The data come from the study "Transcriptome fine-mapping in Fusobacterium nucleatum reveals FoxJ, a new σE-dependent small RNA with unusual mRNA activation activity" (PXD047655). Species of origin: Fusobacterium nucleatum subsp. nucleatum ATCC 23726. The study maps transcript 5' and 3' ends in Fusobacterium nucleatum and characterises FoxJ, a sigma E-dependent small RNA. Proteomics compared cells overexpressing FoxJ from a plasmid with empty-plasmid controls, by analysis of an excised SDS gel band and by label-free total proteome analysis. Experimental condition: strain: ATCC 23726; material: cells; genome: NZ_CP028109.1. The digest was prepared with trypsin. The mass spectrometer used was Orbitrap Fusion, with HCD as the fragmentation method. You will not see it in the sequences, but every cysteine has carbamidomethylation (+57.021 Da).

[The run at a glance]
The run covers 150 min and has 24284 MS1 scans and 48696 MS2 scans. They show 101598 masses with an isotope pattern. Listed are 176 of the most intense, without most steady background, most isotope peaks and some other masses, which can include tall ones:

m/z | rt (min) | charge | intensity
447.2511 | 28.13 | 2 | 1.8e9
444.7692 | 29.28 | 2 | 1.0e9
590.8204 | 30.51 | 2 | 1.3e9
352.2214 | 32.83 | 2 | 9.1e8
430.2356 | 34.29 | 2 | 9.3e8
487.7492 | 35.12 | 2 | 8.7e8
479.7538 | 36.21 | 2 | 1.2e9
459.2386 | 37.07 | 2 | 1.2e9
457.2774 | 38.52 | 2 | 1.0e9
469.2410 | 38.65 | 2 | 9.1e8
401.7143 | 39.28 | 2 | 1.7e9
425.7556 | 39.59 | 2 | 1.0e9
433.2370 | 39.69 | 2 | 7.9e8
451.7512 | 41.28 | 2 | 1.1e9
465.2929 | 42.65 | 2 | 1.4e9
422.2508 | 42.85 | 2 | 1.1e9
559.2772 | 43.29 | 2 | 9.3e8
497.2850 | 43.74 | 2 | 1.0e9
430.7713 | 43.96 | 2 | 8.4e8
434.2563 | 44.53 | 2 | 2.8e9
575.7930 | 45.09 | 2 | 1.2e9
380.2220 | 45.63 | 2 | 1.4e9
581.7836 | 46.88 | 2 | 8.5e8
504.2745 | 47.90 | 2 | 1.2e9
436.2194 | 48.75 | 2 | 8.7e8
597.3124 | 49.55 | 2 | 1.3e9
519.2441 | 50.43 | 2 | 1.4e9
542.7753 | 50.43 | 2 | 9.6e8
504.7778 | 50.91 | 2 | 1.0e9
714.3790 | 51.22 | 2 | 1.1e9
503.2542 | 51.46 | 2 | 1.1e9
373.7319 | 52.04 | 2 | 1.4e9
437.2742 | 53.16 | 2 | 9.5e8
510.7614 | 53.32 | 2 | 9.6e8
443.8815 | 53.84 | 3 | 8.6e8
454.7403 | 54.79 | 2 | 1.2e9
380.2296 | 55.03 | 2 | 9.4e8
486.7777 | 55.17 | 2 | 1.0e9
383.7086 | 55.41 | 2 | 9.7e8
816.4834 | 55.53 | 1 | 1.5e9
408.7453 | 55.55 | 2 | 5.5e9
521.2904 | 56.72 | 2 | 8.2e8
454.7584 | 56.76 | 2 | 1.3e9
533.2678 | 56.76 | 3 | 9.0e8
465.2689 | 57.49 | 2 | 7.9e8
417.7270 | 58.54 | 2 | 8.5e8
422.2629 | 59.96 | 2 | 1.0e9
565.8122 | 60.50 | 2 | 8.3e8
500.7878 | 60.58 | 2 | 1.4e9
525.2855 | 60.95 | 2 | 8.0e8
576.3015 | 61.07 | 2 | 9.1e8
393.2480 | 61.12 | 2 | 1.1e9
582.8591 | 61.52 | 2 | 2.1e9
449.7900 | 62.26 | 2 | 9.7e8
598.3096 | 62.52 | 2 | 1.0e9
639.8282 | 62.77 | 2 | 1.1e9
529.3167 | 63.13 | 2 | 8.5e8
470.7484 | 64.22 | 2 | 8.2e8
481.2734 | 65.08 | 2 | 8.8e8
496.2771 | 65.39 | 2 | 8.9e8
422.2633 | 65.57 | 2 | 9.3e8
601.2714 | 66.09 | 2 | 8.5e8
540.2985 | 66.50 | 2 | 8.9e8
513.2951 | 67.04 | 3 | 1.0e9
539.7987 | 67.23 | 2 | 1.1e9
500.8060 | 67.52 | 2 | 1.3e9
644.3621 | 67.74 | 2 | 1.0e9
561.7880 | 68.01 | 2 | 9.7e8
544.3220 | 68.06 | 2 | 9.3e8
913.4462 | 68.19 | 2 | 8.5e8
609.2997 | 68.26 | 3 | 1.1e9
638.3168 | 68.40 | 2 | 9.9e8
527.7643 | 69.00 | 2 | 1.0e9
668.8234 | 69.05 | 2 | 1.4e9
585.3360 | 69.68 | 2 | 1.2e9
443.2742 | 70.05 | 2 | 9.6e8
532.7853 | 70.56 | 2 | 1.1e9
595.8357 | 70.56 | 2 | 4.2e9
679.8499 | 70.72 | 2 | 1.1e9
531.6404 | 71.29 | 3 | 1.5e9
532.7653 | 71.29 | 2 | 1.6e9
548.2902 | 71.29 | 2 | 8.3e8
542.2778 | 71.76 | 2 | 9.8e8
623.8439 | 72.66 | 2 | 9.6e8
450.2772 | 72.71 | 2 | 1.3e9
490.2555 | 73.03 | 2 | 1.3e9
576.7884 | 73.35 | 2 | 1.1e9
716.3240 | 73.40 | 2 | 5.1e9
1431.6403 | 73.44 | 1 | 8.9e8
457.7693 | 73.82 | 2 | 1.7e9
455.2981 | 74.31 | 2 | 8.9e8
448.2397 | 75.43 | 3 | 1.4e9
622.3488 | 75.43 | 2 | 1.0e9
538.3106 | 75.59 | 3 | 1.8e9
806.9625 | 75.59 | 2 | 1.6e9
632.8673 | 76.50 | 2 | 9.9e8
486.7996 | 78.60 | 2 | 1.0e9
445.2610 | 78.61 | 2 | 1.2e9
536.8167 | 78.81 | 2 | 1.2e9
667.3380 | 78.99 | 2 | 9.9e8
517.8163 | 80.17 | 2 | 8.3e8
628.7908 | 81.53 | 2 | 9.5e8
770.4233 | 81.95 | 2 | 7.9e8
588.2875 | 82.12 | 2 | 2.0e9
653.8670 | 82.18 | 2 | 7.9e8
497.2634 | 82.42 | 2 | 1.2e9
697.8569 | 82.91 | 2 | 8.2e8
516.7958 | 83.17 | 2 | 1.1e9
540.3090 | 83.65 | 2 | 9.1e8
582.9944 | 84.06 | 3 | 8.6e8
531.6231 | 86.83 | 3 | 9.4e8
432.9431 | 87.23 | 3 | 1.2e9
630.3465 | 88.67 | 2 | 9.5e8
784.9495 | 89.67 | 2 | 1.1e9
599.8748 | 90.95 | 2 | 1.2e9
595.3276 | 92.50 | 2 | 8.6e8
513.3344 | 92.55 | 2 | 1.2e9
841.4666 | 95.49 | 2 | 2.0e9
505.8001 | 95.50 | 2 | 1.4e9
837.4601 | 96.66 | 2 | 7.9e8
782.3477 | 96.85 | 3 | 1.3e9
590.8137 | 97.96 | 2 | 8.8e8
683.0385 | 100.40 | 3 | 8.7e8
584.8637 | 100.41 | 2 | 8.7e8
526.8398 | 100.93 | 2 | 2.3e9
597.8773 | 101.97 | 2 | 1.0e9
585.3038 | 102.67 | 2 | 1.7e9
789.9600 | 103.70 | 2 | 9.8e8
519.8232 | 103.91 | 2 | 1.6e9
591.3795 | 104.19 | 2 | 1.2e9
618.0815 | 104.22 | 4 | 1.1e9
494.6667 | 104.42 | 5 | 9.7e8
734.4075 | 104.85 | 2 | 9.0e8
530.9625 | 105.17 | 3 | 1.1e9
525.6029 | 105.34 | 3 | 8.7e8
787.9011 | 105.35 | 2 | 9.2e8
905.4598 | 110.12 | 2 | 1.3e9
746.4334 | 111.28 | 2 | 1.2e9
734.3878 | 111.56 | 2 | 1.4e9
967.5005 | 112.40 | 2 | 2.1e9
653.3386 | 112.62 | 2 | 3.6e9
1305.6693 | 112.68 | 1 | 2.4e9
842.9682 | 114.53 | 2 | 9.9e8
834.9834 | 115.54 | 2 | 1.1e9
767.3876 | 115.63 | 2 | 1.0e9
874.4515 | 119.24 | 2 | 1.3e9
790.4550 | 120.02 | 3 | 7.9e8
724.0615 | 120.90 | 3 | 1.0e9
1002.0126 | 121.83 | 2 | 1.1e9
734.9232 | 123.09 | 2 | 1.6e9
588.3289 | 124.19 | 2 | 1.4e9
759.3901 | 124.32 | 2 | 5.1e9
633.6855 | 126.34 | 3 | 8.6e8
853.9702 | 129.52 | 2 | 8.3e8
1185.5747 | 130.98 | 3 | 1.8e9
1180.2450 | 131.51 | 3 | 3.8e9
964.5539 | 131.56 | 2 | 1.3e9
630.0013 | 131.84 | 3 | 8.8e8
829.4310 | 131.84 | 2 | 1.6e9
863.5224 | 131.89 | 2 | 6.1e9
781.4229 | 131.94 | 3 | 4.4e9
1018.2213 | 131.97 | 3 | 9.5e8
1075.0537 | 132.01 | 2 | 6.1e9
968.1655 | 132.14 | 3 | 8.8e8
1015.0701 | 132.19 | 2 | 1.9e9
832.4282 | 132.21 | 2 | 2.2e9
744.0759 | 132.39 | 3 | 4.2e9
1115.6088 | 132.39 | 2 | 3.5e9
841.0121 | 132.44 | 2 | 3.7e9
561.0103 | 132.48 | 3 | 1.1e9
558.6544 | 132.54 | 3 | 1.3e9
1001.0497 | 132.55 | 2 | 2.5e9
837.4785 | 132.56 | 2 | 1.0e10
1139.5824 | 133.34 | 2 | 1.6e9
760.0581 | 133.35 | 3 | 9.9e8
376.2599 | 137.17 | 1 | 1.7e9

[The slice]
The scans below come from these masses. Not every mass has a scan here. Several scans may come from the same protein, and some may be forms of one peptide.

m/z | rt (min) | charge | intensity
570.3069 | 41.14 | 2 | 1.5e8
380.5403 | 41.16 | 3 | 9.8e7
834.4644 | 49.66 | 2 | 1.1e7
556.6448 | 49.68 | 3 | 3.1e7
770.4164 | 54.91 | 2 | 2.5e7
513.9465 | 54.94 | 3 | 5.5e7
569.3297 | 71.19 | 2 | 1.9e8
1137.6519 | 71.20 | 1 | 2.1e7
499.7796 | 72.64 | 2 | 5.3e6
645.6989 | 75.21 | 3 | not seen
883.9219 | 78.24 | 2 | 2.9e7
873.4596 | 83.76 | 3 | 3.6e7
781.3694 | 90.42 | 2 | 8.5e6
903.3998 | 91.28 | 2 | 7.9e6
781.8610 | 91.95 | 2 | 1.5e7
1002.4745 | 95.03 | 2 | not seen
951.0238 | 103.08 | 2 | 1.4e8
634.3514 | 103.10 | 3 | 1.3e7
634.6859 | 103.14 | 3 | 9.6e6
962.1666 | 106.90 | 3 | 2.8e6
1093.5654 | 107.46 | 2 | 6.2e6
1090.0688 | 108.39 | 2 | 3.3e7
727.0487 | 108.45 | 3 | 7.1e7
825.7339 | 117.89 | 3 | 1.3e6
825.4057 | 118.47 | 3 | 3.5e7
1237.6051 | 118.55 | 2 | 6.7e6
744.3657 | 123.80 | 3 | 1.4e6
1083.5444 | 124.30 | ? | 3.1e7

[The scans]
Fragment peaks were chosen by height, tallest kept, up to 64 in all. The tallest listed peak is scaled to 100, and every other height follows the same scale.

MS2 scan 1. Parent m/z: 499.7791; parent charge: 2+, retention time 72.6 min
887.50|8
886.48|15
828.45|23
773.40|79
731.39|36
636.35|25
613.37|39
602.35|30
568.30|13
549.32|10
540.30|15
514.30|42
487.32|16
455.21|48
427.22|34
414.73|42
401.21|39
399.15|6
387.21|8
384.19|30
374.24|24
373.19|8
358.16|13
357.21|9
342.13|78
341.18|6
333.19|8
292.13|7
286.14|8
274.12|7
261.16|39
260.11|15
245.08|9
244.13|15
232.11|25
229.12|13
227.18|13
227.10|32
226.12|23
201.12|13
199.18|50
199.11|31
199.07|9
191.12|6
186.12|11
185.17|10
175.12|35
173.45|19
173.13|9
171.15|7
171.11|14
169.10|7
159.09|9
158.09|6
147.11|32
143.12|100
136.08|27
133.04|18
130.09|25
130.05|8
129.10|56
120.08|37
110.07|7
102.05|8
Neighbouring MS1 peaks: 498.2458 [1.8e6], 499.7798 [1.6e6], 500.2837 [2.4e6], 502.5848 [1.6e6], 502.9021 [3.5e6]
Leading candidate: GIPEDILNK
Confidence in the match: secure, 99%
Source protein: Putative tRNA (cytidine(34)-2'-O)-methyltransferase (HMPREF0397_1361, D5RDS6)
Labelled peaks:
m/z 147.11: y1
m/z 261.16: y2
m/z 374.24: y3
m/z 487.32: y4
m/z 602.35: y5
m/z 731.39: y6
m/z 828.45: y7
m/z 414.73: y7^2
m/z 171.11: b2
m/z 129.10: y1-18
m/z 130.09: y1-17
m/z 244.13: y2-17
m/z 357.21: y3-17
m/z 143.12: a2
m/z 342.13: internal PED
m/z 358.16: internal EDI
m/z 455.21: internal IPED
m/z 568.30: internal PEDIL
m/z 102.05: Imm-E

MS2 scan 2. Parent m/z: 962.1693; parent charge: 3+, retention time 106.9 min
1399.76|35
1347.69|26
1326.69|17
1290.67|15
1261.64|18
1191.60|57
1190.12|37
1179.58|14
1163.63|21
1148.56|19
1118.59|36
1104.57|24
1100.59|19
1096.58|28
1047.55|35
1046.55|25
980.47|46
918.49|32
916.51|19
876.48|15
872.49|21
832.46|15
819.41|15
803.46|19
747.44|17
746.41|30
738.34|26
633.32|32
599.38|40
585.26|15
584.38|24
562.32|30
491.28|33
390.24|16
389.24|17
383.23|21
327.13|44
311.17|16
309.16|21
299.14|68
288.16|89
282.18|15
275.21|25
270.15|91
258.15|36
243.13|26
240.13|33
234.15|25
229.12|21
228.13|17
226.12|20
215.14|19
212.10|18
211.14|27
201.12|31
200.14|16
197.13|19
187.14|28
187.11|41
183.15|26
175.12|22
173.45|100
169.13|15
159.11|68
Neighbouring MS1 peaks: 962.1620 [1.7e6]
Leading candidate: YYIEKPIVQGGMGVGVSWDQLAGTVSK as its M+2 isotope
Confidence in the match: probable, 90%
Source protein: Oxidoreductase, 2-nitropropane dioxygenase family protein (HMPREF0397_0307, D5RAS2)
Labelled peaks:
m/z 234.15: y2
m/z 491.28: y5
m/z 562.32: y6
m/z 803.46: y8
m/z 918.49: y9
m/z 1104.57: y10
m/z 1191.60: y11
m/z 1290.67: y12
m/z 1347.69: y13
m/z 327.13: b2
m/z 299.14: a2

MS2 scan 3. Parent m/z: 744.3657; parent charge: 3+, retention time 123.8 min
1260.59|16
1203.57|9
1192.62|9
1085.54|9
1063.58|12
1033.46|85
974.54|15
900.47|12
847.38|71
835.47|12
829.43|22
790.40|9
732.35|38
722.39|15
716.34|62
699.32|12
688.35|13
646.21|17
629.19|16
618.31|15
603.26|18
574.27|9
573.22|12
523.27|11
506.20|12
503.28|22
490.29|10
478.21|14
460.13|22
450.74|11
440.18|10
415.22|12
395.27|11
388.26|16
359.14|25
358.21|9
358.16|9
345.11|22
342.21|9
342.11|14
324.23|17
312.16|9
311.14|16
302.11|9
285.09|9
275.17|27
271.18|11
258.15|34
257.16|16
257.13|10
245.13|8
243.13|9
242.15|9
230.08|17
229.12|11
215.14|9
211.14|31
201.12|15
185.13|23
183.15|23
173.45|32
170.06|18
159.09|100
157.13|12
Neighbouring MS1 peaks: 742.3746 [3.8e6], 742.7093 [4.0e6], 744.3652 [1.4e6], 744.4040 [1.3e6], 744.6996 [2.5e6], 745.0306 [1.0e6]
Leading candidate: WGDFPIIAAGGIWDNDDIQK
Confidence in the match: secure, 98%
Source protein: Oxidoreductase, 2-nitropropane dioxygenase family protein (HMPREF0397_0307, D5RAS2)
Labelled peaks:
m/z 275.17: y2
m/z 388.26: y3
m/z 503.28: y4
m/z 618.31: y5
m/z 732.35: y6
m/z 847.38: y7
m/z 1033.46: y8
m/z 1203.57: y10
m/z 1260.59: y11
m/z 359.14: b3
m/z 506.20: b4
m/z 603.26: b5
m/z 716.34: b6
m/z 829.43: b7
m/z 900.47: b8
m/z 1085.54: b11
m/z 257.16: y2-18
m/z 258.15: y2-17
m/z 478.21: a4
m/z 688.35: a6
m/z 157.13: internal IA-28
m/z 183.15: internal PI-28
m/z 185.13: internal IA
m/z 201.12: internal DI-28
m/z 211.14: internal PI
m/z 229.12: internal DI
m/z 230.08: internal DN
m/z 242.15: internal IQ
m/z 245.13: internal FP
m/z 257.13: internal AAGG
m/z 302.11: internal WD
m/z 324.23: internal PII
m/z 345.11: internal DND
m/z 358.21: internal FPI
m/z 395.27: internal PIIA
m/z 460.13: internal DNDD
m/z 159.09: Imm-W

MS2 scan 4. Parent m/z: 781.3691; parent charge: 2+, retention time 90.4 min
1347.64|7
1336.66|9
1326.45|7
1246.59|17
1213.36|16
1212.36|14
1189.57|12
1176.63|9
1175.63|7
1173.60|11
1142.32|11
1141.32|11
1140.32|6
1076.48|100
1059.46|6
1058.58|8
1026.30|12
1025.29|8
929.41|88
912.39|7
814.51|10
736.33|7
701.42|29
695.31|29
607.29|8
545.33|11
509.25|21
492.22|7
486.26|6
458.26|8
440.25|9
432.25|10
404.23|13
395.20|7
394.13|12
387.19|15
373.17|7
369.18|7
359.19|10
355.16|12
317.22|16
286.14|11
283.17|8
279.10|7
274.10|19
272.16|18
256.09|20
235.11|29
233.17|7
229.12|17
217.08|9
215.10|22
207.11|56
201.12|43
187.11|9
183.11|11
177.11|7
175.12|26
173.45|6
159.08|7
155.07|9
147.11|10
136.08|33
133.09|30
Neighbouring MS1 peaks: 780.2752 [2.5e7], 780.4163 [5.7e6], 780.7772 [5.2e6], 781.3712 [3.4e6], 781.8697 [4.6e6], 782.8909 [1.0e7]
Leading candidate: VDTGLFFSGENGYR
Confidence in the match: secure, 99%
Source protein: Oxidoreductase, 2-nitropropane dioxygenase family protein (HMPREF0397_0307, D5RAS2)
Labelled peaks:
m/z 175.12: y1
m/z 395.20: y3
m/z 509.25: y4
m/z 695.31: y6
m/z 929.41: y8
m/z 1076.48: y9
m/z 1189.57: y10
m/z 1246.59: y11
m/z 1347.64: y12
m/z 215.10: b2
m/z 373.17: b4
m/z 486.26: b5
m/z 492.22: y4-17
m/z 912.39: y8-17
m/z 1059.46: y9-17
m/z 355.16: b4-18
m/z 187.11: a2
m/z 458.26: a5
m/z 159.08: internal TG
m/z 207.11: internal FS-28
m/z 217.08: internal DT
m/z 235.11: internal FS
m/z 256.09: internal DTG-18
m/z 272.16: internal TGL
m/z 274.10: internal DTG
m/z 387.19: internal DTGL
m/z 136.08: Imm-Y

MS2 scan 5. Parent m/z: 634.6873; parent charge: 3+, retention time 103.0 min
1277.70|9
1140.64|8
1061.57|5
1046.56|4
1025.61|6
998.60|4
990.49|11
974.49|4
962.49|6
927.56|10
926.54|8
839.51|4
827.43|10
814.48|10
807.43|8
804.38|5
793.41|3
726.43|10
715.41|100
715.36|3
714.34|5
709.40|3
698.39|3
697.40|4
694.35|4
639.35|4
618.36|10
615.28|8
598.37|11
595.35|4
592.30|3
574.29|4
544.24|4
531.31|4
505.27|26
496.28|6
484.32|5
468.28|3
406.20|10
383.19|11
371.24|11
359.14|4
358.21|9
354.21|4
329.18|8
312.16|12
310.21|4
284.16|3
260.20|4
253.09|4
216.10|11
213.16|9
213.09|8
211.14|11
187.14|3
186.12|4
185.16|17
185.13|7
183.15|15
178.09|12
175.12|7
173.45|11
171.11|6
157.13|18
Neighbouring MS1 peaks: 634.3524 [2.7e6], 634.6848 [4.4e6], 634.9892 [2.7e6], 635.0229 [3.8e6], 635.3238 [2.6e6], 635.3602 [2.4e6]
Leading candidate: LVESYPDVAIVPIVSSGR as its M+1 isotope
Confidence in the match: probable, 90%
Source protein: Oxidoreductase, 2-nitropropane dioxygenase family protein (HMPREF0397_0307, D5RAS2)
Labelled peaks:
m/z 175.12: y1
m/z 406.20: y4
m/z 505.27: y5
m/z 618.36: y6
m/z 715.41: y7
m/z 358.21: y7^2
m/z 814.48: y8
m/z 927.56: y9
m/z 998.60: y10
m/z 213.16: b2
m/z 592.30: b5
m/z 804.38: b7
m/z 974.49: b9
m/z 697.40: y7-18
m/z 698.39: y7-17
m/z 574.29: b5-18
m/z 185.16: a2
m/z 171.11: internal VA
m/z 183.15: internal PI-28
m/z 211.14: internal PI
m/z 213.09: internal PD
m/z 310.21: internal IVP
m/z 312.16: internal PDV
m/z 383.19: internal PDVA
m/z 496.28: internal PDVAI
m/z 595.35: internal PDVAIV
Probably mixed in: AISQLIHDVSIQNLPVR (3+), giving b2 185.13, y3 371.24, y4 484.32, y5 598.37, y6 726.43, y7 839.51, y8 926.54, y9 1025.61, y10 1140.64, y11 1277.70

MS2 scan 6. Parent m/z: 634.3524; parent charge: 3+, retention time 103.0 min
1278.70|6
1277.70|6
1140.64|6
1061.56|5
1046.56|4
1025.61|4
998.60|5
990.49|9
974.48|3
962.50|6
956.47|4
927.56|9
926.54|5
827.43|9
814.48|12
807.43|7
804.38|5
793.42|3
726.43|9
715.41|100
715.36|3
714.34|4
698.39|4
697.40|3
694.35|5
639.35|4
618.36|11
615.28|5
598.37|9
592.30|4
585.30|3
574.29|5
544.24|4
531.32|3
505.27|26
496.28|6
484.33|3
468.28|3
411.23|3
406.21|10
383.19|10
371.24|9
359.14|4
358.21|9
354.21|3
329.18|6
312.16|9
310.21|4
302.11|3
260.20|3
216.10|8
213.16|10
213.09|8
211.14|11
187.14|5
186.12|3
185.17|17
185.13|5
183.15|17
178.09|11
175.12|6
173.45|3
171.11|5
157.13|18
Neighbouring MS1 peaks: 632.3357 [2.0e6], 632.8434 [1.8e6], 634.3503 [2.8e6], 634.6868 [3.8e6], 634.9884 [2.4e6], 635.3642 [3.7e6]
Leading candidate: LVESYPDVAIVPIVSSGR
Confidence in the match: secure, 99%
Source protein: Oxidoreductase, 2-nitropropane dioxygenase family protein (HMPREF0397_0307, D5RAS2)
Labelled peaks:
m/z 175.12: y1
m/z 406.21: y4
m/z 505.27: y5
m/z 618.36: y6
m/z 715.41: y7
m/z 358.21: y7^2
m/z 814.48: y8
m/z 927.56: y9
m/z 998.60: y10
m/z 213.16: b2
m/z 592.30: b5
m/z 804.38: b7
m/z 974.48: b9
m/z 697.40: y7-18
m/z 698.39: y7-17
m/z 411.23: b4-18
m/z 574.29: b5-18
m/z 956.47: b9-18
m/z 185.17: a2
m/z 171.11: internal VA
m/z 183.15: internal PI-28
m/z 211.14: internal PI
m/z 213.09: internal PD
m/z 310.21: internal IVP
m/z 312.16: internal PDV
m/z 383.19: internal PDVA
m/z 496.28: internal PDVAI
Probably mixed in: AISQLIHDVSIQNLPVR (3+), giving b2 185.13, y3 371.24, y4 484.33, y5 598.37, y6 726.43, y8 926.54, y9 1025.61, y10 1140.64, y11 1277.70

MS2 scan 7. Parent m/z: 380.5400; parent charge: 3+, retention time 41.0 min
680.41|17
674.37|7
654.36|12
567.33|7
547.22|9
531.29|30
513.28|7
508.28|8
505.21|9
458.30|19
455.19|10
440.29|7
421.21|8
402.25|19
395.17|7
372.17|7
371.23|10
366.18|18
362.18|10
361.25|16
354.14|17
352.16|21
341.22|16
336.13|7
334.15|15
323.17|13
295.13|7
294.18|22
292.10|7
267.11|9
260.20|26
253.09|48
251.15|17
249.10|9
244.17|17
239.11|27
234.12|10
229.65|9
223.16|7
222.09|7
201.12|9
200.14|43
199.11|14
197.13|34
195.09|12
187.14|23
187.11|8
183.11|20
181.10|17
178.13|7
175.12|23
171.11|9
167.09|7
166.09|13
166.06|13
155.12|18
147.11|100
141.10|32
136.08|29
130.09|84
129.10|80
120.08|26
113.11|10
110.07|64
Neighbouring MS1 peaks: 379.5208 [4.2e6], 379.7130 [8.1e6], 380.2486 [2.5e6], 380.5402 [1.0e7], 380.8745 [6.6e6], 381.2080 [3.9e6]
Leading candidate: NLTHDTPTIK
Confidence in the match: secure, 99%
Source protein: Oxidoreductase, 2-nitropropane dioxygenase family protein (HMPREF0397_0307, D5RAS2)
Labelled peaks:
m/z 147.11: y1
m/z 260.20: y2
m/z 361.25: y3
m/z 458.30: y4
m/z 229.65: y4^2
m/z 674.37: y6
m/z 129.10: y1-18
m/z 130.09: y1-17
m/z 440.29: y4-18
m/z 200.14: a2
m/z 336.13: internal THD-18
m/z 354.14: internal THD
m/z 455.19: internal THDT
m/z 110.07: Imm-H

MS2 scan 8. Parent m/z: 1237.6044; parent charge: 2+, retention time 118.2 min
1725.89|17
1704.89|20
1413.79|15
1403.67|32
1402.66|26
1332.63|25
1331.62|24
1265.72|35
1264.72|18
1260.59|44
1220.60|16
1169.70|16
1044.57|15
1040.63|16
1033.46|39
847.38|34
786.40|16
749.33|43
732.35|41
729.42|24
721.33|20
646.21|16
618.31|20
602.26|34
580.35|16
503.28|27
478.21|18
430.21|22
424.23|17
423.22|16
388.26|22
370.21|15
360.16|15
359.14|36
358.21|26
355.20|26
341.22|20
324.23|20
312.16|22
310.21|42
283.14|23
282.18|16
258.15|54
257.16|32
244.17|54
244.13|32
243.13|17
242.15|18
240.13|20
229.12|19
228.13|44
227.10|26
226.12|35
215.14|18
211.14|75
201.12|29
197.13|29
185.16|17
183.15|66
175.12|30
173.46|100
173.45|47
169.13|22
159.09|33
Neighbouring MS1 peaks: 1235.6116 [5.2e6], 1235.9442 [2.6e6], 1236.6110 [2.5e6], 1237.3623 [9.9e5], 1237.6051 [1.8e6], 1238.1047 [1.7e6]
Relative to scan 3, this peptide measures about 243.12 Da heavier. The peaks in common include that scan's y3, y4, y5, y6, y7, y8 and y11. Moved by the same mass: scan 3's b3 to 602.26 (b5 here), b4 to 749.33 (b6 here).
Leading candidate: DKWGDFPIIAAGGIWDNDDIQK
Confidence in the match: secure, 99%
Source protein: Oxidoreductase, 2-nitropropane dioxygenase family protein (HMPREF0397_0307, D5RAS2)
Labelled peaks:
m/z 388.26: y3
m/z 503.28: y4
m/z 618.31: y5
m/z 732.35: y6
m/z 847.38: y7
m/z 1033.46: y8
m/z 1260.59: y11
m/z 1331.62: y12
m/z 1402.66: y13
m/z 1725.89: y16
m/z 244.13: b2
m/z 430.21: b3
m/z 602.26: b5
m/z 749.33: b6
m/z 257.16: y2-18
m/z 258.15: y2-17
m/z 226.12: b2-18
m/z 227.10: b2-17
m/z 721.33: a6
m/z 228.13: internal GGI
m/z 324.23: internal PII
m/z 358.21: internal FPI
m/z 359.14: internal WGD
m/z 360.16: internal DFP
m/z 159.09: Imm-W
m/z 1332.63: y12 iso1
m/z 1403.67: y13 iso1

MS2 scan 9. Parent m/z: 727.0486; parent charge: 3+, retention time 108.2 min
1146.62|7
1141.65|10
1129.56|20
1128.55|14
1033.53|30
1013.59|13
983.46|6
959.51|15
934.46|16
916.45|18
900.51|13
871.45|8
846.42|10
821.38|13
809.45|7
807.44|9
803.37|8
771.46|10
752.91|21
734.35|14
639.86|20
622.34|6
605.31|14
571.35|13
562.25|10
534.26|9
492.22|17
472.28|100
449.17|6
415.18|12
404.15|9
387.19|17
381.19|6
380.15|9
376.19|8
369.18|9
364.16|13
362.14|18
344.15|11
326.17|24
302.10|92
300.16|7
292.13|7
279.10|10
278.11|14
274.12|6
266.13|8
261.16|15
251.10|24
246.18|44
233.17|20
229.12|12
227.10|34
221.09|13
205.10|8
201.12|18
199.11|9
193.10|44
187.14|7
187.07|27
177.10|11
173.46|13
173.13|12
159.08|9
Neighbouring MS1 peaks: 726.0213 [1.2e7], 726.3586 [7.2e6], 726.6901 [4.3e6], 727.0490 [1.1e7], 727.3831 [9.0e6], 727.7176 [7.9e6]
Leading candidate: ADDLFIPEHQLESIVPEVK
Confidence in the match: uncertain, 50%
Close rivals: ADDLFLPEHQLESIVPEVK (uncertain, 50%)
The I/L forms fit the peaks equally well.
Source protein: Oxidoreductase, 2-nitropropane dioxygenase family protein (HMPREF0397_0307, D5RAS2)
Labelled peaks (first sequence):
m/z 246.18: y2
m/z 472.28: y4
m/z 571.35: y5
m/z 771.46: y7
m/z 900.51: y8
m/z 1013.59: y9
m/z 1141.65: y10
m/z 639.86: y11^2
m/z 752.91: y13^2
m/z 809.45: y14^2
m/z 187.07: b2
m/z 302.10: b3
m/z 415.18: b4
m/z 562.25: b5
m/z 159.08: a2
m/z 387.19: a4
m/z 534.26: a5
m/z 326.17: internal VPE
m/z 344.15: internal DDL
m/z 364.16: internal PEH
m/z 376.19: internal DLF
m/z 492.22: internal PEHQ
m/z 605.31: internal PEHQL
m/z 734.35: internal PEHQLE

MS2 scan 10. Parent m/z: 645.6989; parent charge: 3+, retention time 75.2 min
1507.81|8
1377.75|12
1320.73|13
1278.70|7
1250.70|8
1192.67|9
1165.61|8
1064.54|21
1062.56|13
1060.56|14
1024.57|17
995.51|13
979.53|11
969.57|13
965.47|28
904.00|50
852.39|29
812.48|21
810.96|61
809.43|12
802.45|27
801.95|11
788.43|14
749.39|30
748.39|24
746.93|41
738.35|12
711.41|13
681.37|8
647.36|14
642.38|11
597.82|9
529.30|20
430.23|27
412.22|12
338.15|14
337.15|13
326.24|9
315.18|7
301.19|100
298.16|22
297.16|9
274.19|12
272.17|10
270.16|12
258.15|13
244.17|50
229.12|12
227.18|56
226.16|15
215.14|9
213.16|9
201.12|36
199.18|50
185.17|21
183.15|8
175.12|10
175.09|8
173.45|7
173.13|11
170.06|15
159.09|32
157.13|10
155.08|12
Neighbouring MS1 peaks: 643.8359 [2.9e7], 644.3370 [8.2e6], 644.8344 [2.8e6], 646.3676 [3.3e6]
Leading candidate: KWQAAGRLPDAVIVEGPK
Confidence in the match: secure, 99%
Source protein: Oxidoreductase, 2-nitropropane dioxygenase family protein (HMPREF0397_0307, D5RAS2)
Labelled peaks:
m/z 244.17: y2
m/z 301.19: y3
m/z 430.23: y4
m/z 529.30: y5
m/z 642.38: y6
m/z 812.48: y8
m/z 1024.57: y10
m/z 711.41: y14^2
m/z 746.93: y15^2
m/z 810.96: y16^2
m/z 904.00: y17^2
m/z 315.18: b2
m/z 597.82: b11^2
m/z 647.36: b12^2
m/z 226.16: y2-18
m/z 412.22: y4-18
m/z 801.95: y16-18^2
m/z 802.45: y16-17^2
m/z 298.16: b2-17
m/z 155.08: internal GP
m/z 185.17: internal VI-28
m/z 201.12: internal VE-28
m/z 213.16: internal VI
m/z 229.12: internal VE
m/z 159.09: Imm-W

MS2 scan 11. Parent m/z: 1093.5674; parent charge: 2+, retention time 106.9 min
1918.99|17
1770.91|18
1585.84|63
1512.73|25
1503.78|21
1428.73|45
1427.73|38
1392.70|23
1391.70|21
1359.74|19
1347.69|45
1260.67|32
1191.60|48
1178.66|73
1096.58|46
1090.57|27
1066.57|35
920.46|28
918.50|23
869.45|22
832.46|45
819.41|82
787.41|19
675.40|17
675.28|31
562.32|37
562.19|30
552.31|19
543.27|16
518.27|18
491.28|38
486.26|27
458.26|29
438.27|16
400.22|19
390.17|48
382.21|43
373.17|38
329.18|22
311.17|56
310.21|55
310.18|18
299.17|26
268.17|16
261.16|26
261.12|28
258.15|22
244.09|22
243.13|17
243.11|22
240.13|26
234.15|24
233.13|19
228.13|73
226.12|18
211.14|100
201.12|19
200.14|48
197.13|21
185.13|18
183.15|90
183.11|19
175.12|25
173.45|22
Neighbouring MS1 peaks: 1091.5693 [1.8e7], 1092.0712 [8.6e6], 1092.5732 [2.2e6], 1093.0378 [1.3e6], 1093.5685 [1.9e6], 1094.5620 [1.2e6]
Leading candidate: PIVQGGMGVGVSWDQLAGTVSK
Confidence in the match: secure, 99%
Source protein: Oxidoreductase, 2-nitropropane dioxygenase family protein (HMPREF0397_0307, D5RAS2)
Labelled peaks:
m/z 234.15: y2
m/z 491.28: y5
m/z 562.32: y6
m/z 675.40: y7
m/z 918.50: y9
m/z 1191.60: y11
m/z 1347.69: y13
m/z 1503.78: y15
m/z 211.14: b2
m/z 310.21: b3
m/z 438.27: b4
m/z 552.31: b6
m/z 183.15: a2
m/z 240.13: internal GTV-18
m/z 243.11: internal QGG
m/z 258.15: internal GTV
m/z 329.18: internal AGTV

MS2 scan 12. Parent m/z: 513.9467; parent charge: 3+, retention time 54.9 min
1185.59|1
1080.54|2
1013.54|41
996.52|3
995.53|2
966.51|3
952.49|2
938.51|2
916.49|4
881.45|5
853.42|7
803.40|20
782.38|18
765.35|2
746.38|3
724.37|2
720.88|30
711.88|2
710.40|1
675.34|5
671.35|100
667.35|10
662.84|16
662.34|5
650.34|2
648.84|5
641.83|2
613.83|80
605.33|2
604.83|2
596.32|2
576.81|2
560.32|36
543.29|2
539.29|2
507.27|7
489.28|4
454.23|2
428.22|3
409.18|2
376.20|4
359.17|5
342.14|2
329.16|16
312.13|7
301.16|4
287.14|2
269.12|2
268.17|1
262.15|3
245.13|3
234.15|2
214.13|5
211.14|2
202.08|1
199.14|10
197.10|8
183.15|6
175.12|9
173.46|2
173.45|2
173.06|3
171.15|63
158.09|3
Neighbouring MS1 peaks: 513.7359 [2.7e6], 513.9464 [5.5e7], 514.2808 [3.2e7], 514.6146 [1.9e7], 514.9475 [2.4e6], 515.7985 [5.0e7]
Leading candidate: VVN(deam)GRPIGADALNSR
Confidence in the match: secure, 99%
Source protein: Oxidoreductase, 2-nitropropane dioxygenase family protein (HMPREF0397_0307, D5RAS2)
Labelled peaks:
m/z 175.12: y1
m/z 262.15: y2
m/z 376.20: y3
m/z 489.28: y4
m/z 560.32: y5
m/z 675.34: y6
m/z 746.38: y7
m/z 803.40: y8
m/z 916.49: y9
m/z 1013.54: y10
m/z 507.27: y10^2
m/z 613.83: y12^2
m/z 671.35: y13^2
m/z 720.88: y14^2
m/z 199.14: b2
m/z 158.09: y1-17
m/z 245.13: y2-17
m/z 359.17: y3-17
m/z 543.29: y5-17
m/z 995.53: y10-18
m/z 996.52: y10-17
m/z 576.81: y11-17^2
m/z 604.83: y12-18^2
m/z 605.33: y12-17^2
m/z 662.34: y13-18^2
m/z 662.84: y13-17^2
m/z 711.88: y14-18^2
m/z 171.15: a2
m/z 173.06: internal N(deam)G
m/z 183.15: internal PI-28
m/z 202.08: internal NS
m/z 211.14: internal PI
m/z 214.13: internal GR
m/z 268.17: internal PIG
m/z 329.16: internal N(deam)GR
m/z 428.22: internal VN(deam)GR
m/z 454.23: internal PIGAD

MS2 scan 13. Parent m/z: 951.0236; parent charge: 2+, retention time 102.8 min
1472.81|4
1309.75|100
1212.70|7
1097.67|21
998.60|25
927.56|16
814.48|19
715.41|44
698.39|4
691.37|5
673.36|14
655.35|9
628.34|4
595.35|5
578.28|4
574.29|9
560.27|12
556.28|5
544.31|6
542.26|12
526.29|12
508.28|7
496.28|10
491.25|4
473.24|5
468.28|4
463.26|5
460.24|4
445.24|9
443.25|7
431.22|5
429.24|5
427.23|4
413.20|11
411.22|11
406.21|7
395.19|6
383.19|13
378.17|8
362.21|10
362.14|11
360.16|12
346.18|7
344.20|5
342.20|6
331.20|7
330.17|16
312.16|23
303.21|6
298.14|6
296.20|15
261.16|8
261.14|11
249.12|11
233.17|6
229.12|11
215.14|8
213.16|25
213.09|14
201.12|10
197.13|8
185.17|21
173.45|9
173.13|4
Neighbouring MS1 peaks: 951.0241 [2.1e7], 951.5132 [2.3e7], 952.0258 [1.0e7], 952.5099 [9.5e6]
Same neutral mass as scan 6, in a different charge state and at about the same time. Shared peaks include scan 6's b2, y4, y7, y8, y9 and y10.
Leading candidate: LVESYPDVAIVPIVSSGR
Confidence in the match: secure, 99%
Source protein: Oxidoreductase, 2-nitropropane dioxygenase family protein (HMPREF0397_0307, D5RAS2)
Labelled peaks:
m/z 406.21: y4
m/z 715.41: y7
m/z 814.48: y8
m/z 927.56: y9
m/z 998.60: y10
m/z 1097.67: y11
m/z 1212.70: y12
m/z 1309.75: y13
m/z 1472.81: y14
m/z 213.16: b2
m/z 342.20: b3
m/z 429.24: b4
m/z 698.39: y7-17
m/z 411.22: b4-18
m/z 574.29: b5-18
m/z 185.17: a2
m/z 197.13: internal VP
m/z 201.12: internal VE-28
m/z 213.09: internal PD
m/z 229.12: internal VE
m/z 312.16: internal PDV
m/z 383.19: internal PDVA
m/z 496.28: internal PDVAI
m/z 595.35: internal PDVAIV

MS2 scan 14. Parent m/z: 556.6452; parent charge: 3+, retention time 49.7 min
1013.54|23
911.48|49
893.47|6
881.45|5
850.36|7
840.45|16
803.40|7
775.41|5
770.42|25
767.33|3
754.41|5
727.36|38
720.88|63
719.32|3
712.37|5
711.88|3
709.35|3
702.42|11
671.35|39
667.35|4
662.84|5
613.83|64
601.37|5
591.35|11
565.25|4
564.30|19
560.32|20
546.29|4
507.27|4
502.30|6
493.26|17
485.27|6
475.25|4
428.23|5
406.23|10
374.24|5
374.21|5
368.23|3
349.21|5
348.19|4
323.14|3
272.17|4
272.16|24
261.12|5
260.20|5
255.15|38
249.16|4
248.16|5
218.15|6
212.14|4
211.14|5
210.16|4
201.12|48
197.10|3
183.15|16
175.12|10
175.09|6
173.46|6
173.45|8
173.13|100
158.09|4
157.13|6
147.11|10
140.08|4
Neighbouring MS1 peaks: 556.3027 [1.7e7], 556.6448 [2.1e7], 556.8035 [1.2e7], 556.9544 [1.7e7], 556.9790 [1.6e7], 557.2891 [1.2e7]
Against scan 12, this peptide measures about 128.10 Da heavier. Shared peaks include scan 12's y1, y5, y8, y10, y10^2, y12^2, y13^2 and y14^2.
Leading candidate: KVVN(deam)GRPIGADALNSR
Confidence in the match: secure, 99%
Source protein: Oxidoreductase, 2-nitropropane dioxygenase family protein (HMPREF0397_0307, D5RAS2)
Labelled peaks:
m/z 175.12: y1
m/z 560.32: y5
m/z 803.40: y8
m/z 1013.54: y10
m/z 507.27: y10^2
m/z 613.83: y12^2
m/z 671.35: y13^2
m/z 720.88: y14^2
m/z 770.42: y15^2
m/z 158.09: y1-17
m/z 662.84: y13-17^2
m/z 711.88: y14-18^2
m/z 712.37: y14-17^2
m/z 210.16: b2-18
m/z 211.14: b2-17
m/z 428.23: internal VN(deam)GR

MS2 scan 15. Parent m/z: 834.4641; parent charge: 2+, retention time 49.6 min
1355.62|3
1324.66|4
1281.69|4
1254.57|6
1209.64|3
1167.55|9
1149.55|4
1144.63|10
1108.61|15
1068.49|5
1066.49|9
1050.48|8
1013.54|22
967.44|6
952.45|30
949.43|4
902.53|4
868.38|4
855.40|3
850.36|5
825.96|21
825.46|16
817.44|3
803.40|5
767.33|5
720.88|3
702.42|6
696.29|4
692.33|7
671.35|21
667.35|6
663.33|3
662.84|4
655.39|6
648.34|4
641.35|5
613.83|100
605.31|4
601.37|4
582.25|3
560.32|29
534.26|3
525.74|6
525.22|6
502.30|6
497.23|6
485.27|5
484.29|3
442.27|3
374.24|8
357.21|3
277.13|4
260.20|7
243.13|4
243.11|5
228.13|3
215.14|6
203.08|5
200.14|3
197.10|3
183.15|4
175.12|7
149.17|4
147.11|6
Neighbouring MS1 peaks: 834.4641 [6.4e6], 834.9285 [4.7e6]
Same neutral mass as scan 14, in a different charge state and at about the same time. Shared peaks include scan 14's y1, y5, y8, y10, y12^2, y13^2 and y14^2.
Leading candidate: KVVN(deam)GRPIGADALNSR
Confidence in the match: probable, 90%
Source protein: Oxidoreductase, 2-nitropropane dioxygenase family protein (HMPREF0397_0307, D5RAS2)
Labelled peaks:
m/z 175.12: y1
m/z 560.32: y5
m/z 803.40: y8
m/z 1013.54: y10
m/z 613.83: y12^2
m/z 671.35: y13^2
m/z 720.88: y14^2
m/z 442.27: b4
m/z 655.39: b6
m/z 1108.61: b11
m/z 1209.64: y12-17
m/z 1324.66: y13-17
m/z 662.84: y13-17^2
m/z 825.46: parent-18^2
m/z 825.96: parent-17^2
m/z 200.14: internal LN-28
m/z 228.13: internal LN

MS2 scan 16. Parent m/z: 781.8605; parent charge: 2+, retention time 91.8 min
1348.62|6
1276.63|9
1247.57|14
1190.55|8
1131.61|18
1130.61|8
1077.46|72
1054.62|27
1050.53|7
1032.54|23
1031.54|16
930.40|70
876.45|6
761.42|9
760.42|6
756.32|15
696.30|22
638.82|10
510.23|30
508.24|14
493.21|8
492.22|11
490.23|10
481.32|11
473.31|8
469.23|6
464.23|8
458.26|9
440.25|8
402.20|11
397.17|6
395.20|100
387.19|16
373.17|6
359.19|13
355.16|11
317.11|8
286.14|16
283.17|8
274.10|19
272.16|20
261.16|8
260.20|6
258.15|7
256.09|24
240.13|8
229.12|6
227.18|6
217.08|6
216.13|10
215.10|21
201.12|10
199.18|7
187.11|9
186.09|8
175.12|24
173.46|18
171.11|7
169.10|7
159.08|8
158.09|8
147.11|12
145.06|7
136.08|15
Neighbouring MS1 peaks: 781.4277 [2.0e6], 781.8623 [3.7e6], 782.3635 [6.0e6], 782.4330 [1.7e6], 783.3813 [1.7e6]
Compared with scan 4, the neutral mass is about 0.98 Da heavier. The peaks in common include that scan's b2, b4, y1 and y3. Moved by the same mass: scan 4's y4 to 510.23, y6 to 696.30, y8 to 930.40, y9 to 1077.46, y10 to 1190.55.
Leading candidate: VDTGLFFSGEN(deam)GYR
Confidence in the match: secure, 99%
Source protein: Oxidoreductase, 2-nitropropane dioxygenase family protein (HMPREF0397_0307, D5RAS2)
Labelled peaks:
m/z 175.12: y1
m/z 395.20: y3
m/z 510.23: y4
m/z 696.30: y6
m/z 930.40: y8
m/z 1077.46: y9
m/z 1190.55: y10
m/z 1247.57: y11
m/z 1348.62: y12
m/z 215.10: b2
m/z 373.17: b4
m/z 158.09: y1-17
m/z 492.22: y4-18
m/z 493.21: y4-17
m/z 355.16: b4-18
m/z 187.11: a2
m/z 145.06: internal SG
m/z 159.08: internal TG
m/z 171.11: internal GL
m/z 217.08: internal DT
m/z 256.09: internal DTG-18
m/z 261.16: internal LF
m/z 272.16: internal TGL
m/z 274.10: internal DTG
m/z 387.19: internal DTGL
m/z 136.08: Imm-Y

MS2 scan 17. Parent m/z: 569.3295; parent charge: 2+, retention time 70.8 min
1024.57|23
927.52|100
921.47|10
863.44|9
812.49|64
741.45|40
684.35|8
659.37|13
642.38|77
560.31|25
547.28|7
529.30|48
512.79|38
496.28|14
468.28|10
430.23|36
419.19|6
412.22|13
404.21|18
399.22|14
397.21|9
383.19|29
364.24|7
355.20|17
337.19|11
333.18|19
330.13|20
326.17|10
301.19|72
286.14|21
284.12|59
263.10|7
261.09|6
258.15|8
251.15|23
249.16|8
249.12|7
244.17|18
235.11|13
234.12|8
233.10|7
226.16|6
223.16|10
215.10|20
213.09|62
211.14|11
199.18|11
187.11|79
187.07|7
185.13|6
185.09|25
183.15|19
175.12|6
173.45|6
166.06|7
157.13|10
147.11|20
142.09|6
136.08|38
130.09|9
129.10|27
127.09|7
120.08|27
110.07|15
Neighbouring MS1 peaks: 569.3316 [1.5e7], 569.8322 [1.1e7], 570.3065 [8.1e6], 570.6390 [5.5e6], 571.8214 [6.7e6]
Against scan 10, the neutral mass is about 797.43 Da lighter. The peaks in common include scan 10's y2, y3, y4, y5, y6, y8 and y10.
Leading candidate: LPDAVIVEGPK
Confidence in the match: secure, 99%
Source protein: Oxidoreductase, 2-nitropropane dioxygenase family protein (HMPREF0397_0307, D5RAS2)
Labelled peaks:
m/z 147.11: y1
m/z 244.17: y2
m/z 301.19: y3
m/z 430.23: y4
m/z 529.30: y5
m/z 642.38: y6
m/z 741.45: y7
m/z 812.49: y8
m/z 927.52: y9
m/z 1024.57: y10
m/z 512.79: y10^2
m/z 211.14: b2
m/z 326.17: b3
m/z 397.21: b4
m/z 496.28: b5
m/z 129.10: y1-18
m/z 130.09: y1-17
m/z 226.16: y2-18
m/z 412.22: y4-18
m/z 183.15: a2
m/z 468.28: a5
m/z 185.09: internal PD-28
m/z 187.07: internal DA
m/z 213.09: internal PD
m/z 284.12: internal PDA
m/z 286.14: internal DAV
m/z 383.19: internal PDAV
m/z 399.22: internal DAVI

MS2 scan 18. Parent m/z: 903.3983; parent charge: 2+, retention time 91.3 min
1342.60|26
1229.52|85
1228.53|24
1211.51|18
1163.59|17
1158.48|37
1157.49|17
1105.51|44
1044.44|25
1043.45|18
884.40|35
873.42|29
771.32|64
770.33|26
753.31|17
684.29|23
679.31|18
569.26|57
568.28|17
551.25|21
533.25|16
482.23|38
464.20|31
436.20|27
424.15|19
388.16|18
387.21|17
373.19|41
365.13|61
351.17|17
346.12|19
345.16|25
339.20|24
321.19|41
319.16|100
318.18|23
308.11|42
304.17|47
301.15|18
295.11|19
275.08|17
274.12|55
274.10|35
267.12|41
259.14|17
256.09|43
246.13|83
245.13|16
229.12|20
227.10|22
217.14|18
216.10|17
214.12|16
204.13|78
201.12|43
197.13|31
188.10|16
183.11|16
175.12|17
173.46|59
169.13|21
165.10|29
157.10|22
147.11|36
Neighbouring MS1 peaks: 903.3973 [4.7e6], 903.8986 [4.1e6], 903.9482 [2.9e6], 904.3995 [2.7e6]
Leading candidate: VGFCIANCLSDSYN(deam)GK
Confidence in the match: probable, 95%
Source protein: Oxidoreductase, 2-nitropropane dioxygenase family protein (HMPREF0397_0307, D5RAS2)
Labelled peaks:
m/z 147.11: y1
m/z 204.13: y2
m/z 319.16: y3
m/z 482.23: y4
m/z 569.26: y5
m/z 684.29: y6
m/z 771.32: y7
m/z 884.40: y8
m/z 1044.44: y9
m/z 1158.48: y10
m/z 1229.52: y11
m/z 1342.60: y12
m/z 157.10: b2
m/z 304.17: b3
m/z 464.20: b4
m/z 301.15: y3-18
m/z 551.25: y5-18
m/z 753.31: y7-18
m/z 1211.51: y11-18
m/z 436.20: a4
m/z 345.16: internal CIA
m/z 346.12: internal ANC
m/z 365.13: internal GFC
m/z 388.16: internal NCL

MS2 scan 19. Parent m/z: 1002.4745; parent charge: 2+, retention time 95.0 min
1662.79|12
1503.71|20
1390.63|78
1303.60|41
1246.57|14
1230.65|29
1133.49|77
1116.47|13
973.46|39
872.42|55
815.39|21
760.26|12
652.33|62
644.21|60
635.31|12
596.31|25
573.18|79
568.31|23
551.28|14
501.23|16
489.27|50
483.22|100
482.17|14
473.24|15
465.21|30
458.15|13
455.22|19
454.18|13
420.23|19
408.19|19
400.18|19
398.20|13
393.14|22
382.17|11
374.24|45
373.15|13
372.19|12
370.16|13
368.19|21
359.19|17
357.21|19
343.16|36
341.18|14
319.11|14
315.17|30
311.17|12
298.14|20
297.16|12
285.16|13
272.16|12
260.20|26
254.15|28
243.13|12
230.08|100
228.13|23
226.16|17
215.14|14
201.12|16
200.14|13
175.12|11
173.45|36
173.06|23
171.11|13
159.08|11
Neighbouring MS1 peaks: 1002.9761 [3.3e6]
Leading candidate: N(deam)GGLGTISGICTGYYDNLK
Confidence in the match: secure, 99%
Source protein: Oxidoreductase, 2-nitropropane dioxygenase family protein (HMPREF0397_0307, D5RAS2)
Labelled peaks:
m/z 260.20: y2
m/z 374.24: y3
m/z 489.27: y4
m/z 652.33: y5
m/z 815.39: y6
m/z 872.42: y7
m/z 973.46: y8
m/z 1133.49: y9
m/z 1246.57: y10
m/z 1303.60: y11
m/z 1390.63: y12
m/z 1503.71: y13
m/z 173.06: b2
m/z 230.08: b3
m/z 343.16: b4
m/z 400.18: b5
m/z 501.23: b6
m/z 357.21: y3-17
m/z 635.31: y5-17
m/z 1116.47: y9-17
m/z 382.17: b5-18
m/z 483.22: b6-18
m/z 596.31: b7-18
m/z 315.17: a4
m/z 372.19: a5
m/z 473.24: a6
m/z 159.08: internal GT
m/z 171.11: internal GL
m/z 200.14: internal NL-28
m/z 201.12: internal IS
m/z 215.14: internal TI
m/z 228.13: internal NL
m/z 254.15: internal LGT-18
m/z 272.16: internal LGT
m/z 285.16: internal GGLG
m/z 319.11: internal CTG
m/z 359.19: internal GTIS
m/z 393.14: internal YDN
m/z 482.17: internal CTGY

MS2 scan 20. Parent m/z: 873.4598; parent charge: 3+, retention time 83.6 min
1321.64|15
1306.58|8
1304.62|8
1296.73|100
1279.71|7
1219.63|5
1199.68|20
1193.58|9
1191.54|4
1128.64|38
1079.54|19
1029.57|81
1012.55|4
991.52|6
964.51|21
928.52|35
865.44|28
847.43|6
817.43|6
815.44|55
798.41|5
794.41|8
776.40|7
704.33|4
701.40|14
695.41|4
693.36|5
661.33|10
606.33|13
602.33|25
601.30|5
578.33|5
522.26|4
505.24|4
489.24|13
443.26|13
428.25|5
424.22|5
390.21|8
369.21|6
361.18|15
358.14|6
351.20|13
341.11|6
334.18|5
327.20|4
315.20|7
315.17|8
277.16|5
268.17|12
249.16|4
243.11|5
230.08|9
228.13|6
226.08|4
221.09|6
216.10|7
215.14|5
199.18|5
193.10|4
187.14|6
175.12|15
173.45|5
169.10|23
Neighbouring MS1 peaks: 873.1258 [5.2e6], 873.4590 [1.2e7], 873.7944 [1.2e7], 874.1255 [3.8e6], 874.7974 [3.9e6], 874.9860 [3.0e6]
Leading candidate: KSQVYSTAVDNQPAVTINVLQGER as its M+1 isotope
Confidence in the match: probable, 90%
Source protein: Chaperone protein DnaK (dnaK, Q8RH05)
Labelled peaks:
m/z 175.12: y1
m/z 361.18: y3
m/z 489.24: y4
m/z 602.33: y5
m/z 701.40: y6
m/z 351.20: y6^2
m/z 815.44: y7
m/z 928.52: y8
m/z 1029.57: y9
m/z 1128.64: y10
m/z 1199.68: y11
m/z 1296.73: y12
m/z 443.26: b4
m/z 606.33: b5
m/z 693.36: b6
m/z 794.41: b7
m/z 865.44: b8
m/z 964.51: b9
m/z 1079.54: b10
m/z 1193.58: b11
m/z 1321.64: b12
m/z 661.33: b12^2
m/z 798.41: y7-17
m/z 1012.55: y9-17
m/z 1279.71: y12-17
m/z 776.40: b7-18
m/z 847.43: b8-18
m/z 424.22: b8-18^2
m/z 1304.62: b12-17
m/z 578.33: a5
m/z 169.10: internal PA
m/z 187.14: internal TI-28
m/z 215.14: internal TI
m/z 216.10: internal SQ
m/z 228.13: internal QV
m/z 230.08: internal DN
m/z 243.11: internal NQ
m/z 268.17: internal PAV
m/z 315.17: internal SQV
m/z 327.20: internal INV
m/z 358.14: internal DNQ
m/z 369.21: internal PAVT
m/z 428.25: internal VTIN

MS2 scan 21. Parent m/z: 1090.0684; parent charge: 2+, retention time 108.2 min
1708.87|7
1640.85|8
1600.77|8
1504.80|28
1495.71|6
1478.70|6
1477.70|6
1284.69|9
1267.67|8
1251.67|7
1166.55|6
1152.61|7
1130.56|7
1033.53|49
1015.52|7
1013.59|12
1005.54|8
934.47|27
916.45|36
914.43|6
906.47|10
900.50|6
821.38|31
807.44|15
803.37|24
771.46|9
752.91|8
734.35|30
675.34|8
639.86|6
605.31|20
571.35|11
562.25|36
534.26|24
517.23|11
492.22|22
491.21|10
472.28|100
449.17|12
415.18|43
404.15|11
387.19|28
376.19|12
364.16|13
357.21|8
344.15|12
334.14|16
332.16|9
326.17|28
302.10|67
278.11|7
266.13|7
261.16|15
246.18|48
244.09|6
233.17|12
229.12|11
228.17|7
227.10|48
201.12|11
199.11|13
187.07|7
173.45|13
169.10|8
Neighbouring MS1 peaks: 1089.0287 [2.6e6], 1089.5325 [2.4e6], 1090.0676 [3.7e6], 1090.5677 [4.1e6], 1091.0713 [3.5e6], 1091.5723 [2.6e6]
Leading candidate: ADDLFIPEHQLESIVPEVK
Confidence in the match: uncertain, 50%
Close rivals: ADDLFLPEHQLESIVPEVK (uncertain, 50%)
The I/L forms fit the peaks equally well.
Source protein: Oxidoreductase, 2-nitropropane dioxygenase family protein (HMPREF0397_0307, D5RAS2)
Labelled peaks (first sequence):
m/z 246.18: y2
m/z 472.28: y4
m/z 571.35: y5
m/z 771.46: y7
m/z 900.50: y8
m/z 1013.59: y9
m/z 639.86: y11^2
m/z 1504.80: y13
m/z 752.91: y13^2
m/z 187.07: b2
m/z 302.10: b3
m/z 415.18: b4
m/z 562.25: b5
m/z 675.34: b6
m/z 1166.55: b10
m/z 1495.71: b13
m/z 228.17: y2-18
m/z 357.21: y3-18
m/z 1477.70: b13-18
m/z 387.19: a4
m/z 534.26: a5
m/z 326.17: internal VPE
m/z 344.15: internal DDL
m/z 364.16: internal PEH
m/z 376.19: internal DLF
m/z 491.21: internal DDLF
m/z 492.22: internal PEHQ
m/z 605.31: internal PEHQL
m/z 734.35: internal PEHQLE
m/z 1478.70: b13-18 iso1

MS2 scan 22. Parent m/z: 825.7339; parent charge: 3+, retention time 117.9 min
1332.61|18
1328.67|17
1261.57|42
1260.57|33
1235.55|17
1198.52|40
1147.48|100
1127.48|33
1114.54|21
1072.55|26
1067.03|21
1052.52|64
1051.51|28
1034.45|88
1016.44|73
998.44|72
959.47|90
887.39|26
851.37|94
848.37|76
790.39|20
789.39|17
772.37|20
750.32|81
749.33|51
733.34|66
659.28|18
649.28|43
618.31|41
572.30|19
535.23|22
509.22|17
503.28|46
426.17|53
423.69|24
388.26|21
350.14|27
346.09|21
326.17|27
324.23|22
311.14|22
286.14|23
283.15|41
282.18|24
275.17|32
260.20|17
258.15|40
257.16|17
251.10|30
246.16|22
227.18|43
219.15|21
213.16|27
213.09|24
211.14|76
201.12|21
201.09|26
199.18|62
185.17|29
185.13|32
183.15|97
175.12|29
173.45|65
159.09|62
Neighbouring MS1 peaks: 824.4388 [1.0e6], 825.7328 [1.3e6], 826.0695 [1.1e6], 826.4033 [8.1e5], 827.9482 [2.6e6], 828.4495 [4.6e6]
Compared with scan 8, this peptide measures about 0.99 Da heavier. Shared peaks include that scan's b6, y3, y4 and y5. Shifted by that mass: that scan's y6 to 733.34, y7 to 848.37, y8 to 1034.45, y11 to 1261.57, y12 to 1332.61.
Leading candidate: DKWGDFPIIAAGGIWDN(deam)DDIQK
Confidence in the match: secure, 98%
Source protein: Oxidoreductase, 2-nitropropane dioxygenase family protein (HMPREF0397_0307, D5RAS2)
Labelled peaks:
m/z 275.17: y2
m/z 388.26: y3
m/z 503.28: y4
m/z 618.31: y5
m/z 733.34: y6
m/z 848.37: y7
m/z 1034.45: y8
m/z 1261.57: y11
m/z 1332.61: y12
m/z 749.33: b6
m/z 423.69: b7^2
m/z 959.47: b8
m/z 1072.55: b9
m/z 572.30: b10^2
m/z 1328.67: b13
m/z 257.16: y2-18
m/z 258.15: y2-17
m/z 1016.44: y8-18
m/z 509.22: y8-17^2
m/z 324.23: internal PII
m/z 346.09: internal DN(deam)D
m/z 159.09: Imm-W

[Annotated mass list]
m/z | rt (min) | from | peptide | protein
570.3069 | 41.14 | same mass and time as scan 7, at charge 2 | NLTHDTPTIK | Oxidoreductase, 2-nitropropane dioxygenase family protein (D5RAS2)
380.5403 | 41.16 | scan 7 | NLTHDTPTIK | Oxidoreductase, 2-nitropropane dioxygenase family protein (D5RAS2)
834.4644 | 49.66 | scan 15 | KVVN(deam)GRPIGADALNSR | Oxidoreductase, 2-nitropropane dioxygenase family protein (D5RAS2)
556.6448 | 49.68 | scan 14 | KVVN(deam)GRPIGADALNSR | Oxidoreductase, 2-nitropropane dioxygenase family protein (D5RAS2)
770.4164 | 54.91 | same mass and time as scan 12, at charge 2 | VVN(deam)GRPIGADALNSR | Oxidoreductase, 2-nitropropane dioxygenase family protein (D5RAS2)
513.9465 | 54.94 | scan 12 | VVN(deam)GRPIGADALNSR | Oxidoreductase, 2-nitropropane dioxygenase family protein (D5RAS2)
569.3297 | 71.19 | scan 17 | LPDAVIVEGPK | Oxidoreductase, 2-nitropropane dioxygenase family protein (D5RAS2)
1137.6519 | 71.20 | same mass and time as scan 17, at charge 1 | LPDAVIVEGPK | Oxidoreductase, 2-nitropropane dioxygenase family protein (D5RAS2)
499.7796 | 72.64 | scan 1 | GIPEDILNK | Putative tRNA (cytidine(34)-2'-O)-methyltransferase (D5RDS6)
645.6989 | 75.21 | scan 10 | KWQAAGRLPDAVIVEGPK | Oxidoreductase, 2-nitropropane dioxygenase family protein (D5RAS2)
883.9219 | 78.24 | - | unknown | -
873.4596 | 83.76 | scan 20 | KSQVYSTAVDNQPAVTINVLQGER as its M+1 isotope | dnaK
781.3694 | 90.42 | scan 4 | VDTGLFFSGENGYR | Oxidoreductase, 2-nitropropane dioxygenase family protein (D5RAS2)
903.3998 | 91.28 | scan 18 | VGFCIANCLSDSYN(deam)GK | Oxidoreductase, 2-nitropropane dioxygenase family protein (D5RAS2)
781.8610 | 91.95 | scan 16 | VDTGLFFSGEN(deam)GYR | Oxidoreductase, 2-nitropropane dioxygenase family protein (D5RAS2)
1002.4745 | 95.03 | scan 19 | N(deam)GGLGTISGICTGYYDNLK | Oxidoreductase, 2-nitropropane dioxygenase family protein (D5RAS2)
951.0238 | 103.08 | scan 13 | LVESYPDVAIVPIVSSGR | Oxidoreductase, 2-nitropropane dioxygenase family protein (D5RAS2)
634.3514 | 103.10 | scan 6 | LVESYPDVAIVPIVSSGR | Oxidoreductase, 2-nitropropane dioxygenase family protein (D5RAS2)
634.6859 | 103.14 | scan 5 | LVESYPDVAIVPIVSSGR as its M+1 isotope | Oxidoreductase, 2-nitropropane dioxygenase family protein (D5RAS2)
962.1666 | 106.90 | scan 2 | YYIEKPIVQGGMGVGVSWDQLAGTVSK as its M+2 isotope | Oxidoreductase, 2-nitropropane dioxygenase family protein (D5RAS2)
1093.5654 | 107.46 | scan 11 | PIVQGGMGVGVSWDQLAGTVSK | Oxidoreductase, 2-nitropropane dioxygenase family protein (D5RAS2)
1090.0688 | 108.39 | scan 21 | ADDLFIPEHQLESIVPEVK (I or L uncertain) | Oxidoreductase, 2-nitropropane dioxygenase family protein (D5RAS2)
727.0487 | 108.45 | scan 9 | ADDLFIPEHQLESIVPEVK (I or L uncertain) | Oxidoreductase, 2-nitropropane dioxygenase family protein (D5RAS2)
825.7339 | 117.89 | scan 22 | DKWGDFPIIAAGGIWDN(deam)DDIQK | Oxidoreductase, 2-nitropropane dioxygenase family protein (D5RAS2)
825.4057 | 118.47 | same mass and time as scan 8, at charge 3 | DKWGDFPIIAAGGIWDNDDIQK | Oxidoreductase, 2-nitropropane dioxygenase family protein (D5RAS2)
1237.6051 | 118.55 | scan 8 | DKWGDFPIIAAGGIWDNDDIQK | Oxidoreductase, 2-nitropropane dioxygenase family protein (D5RAS2)
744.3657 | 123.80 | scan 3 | WGDFPIIAAGGIWDNDDIQK | Oxidoreductase, 2-nitropropane dioxygenase family protein (D5RAS2)
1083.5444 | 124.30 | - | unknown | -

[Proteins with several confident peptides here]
- Scans 2, 3, 4, 5, 6, 7, 8, 9, 10, 11, 12, 13, 14, 15, 16, 17, 18, 19, 21 and 22: 14 peptides of Oxidoreductase, 2-nitropropane dioxygenase family protein (HMPREF0397_0307, D5RAS2). These scans cover residues 12-57, 61-76, 134-151, 159-176, 185-203, 207-228, 288-297 and 315-344 of its 382 residues.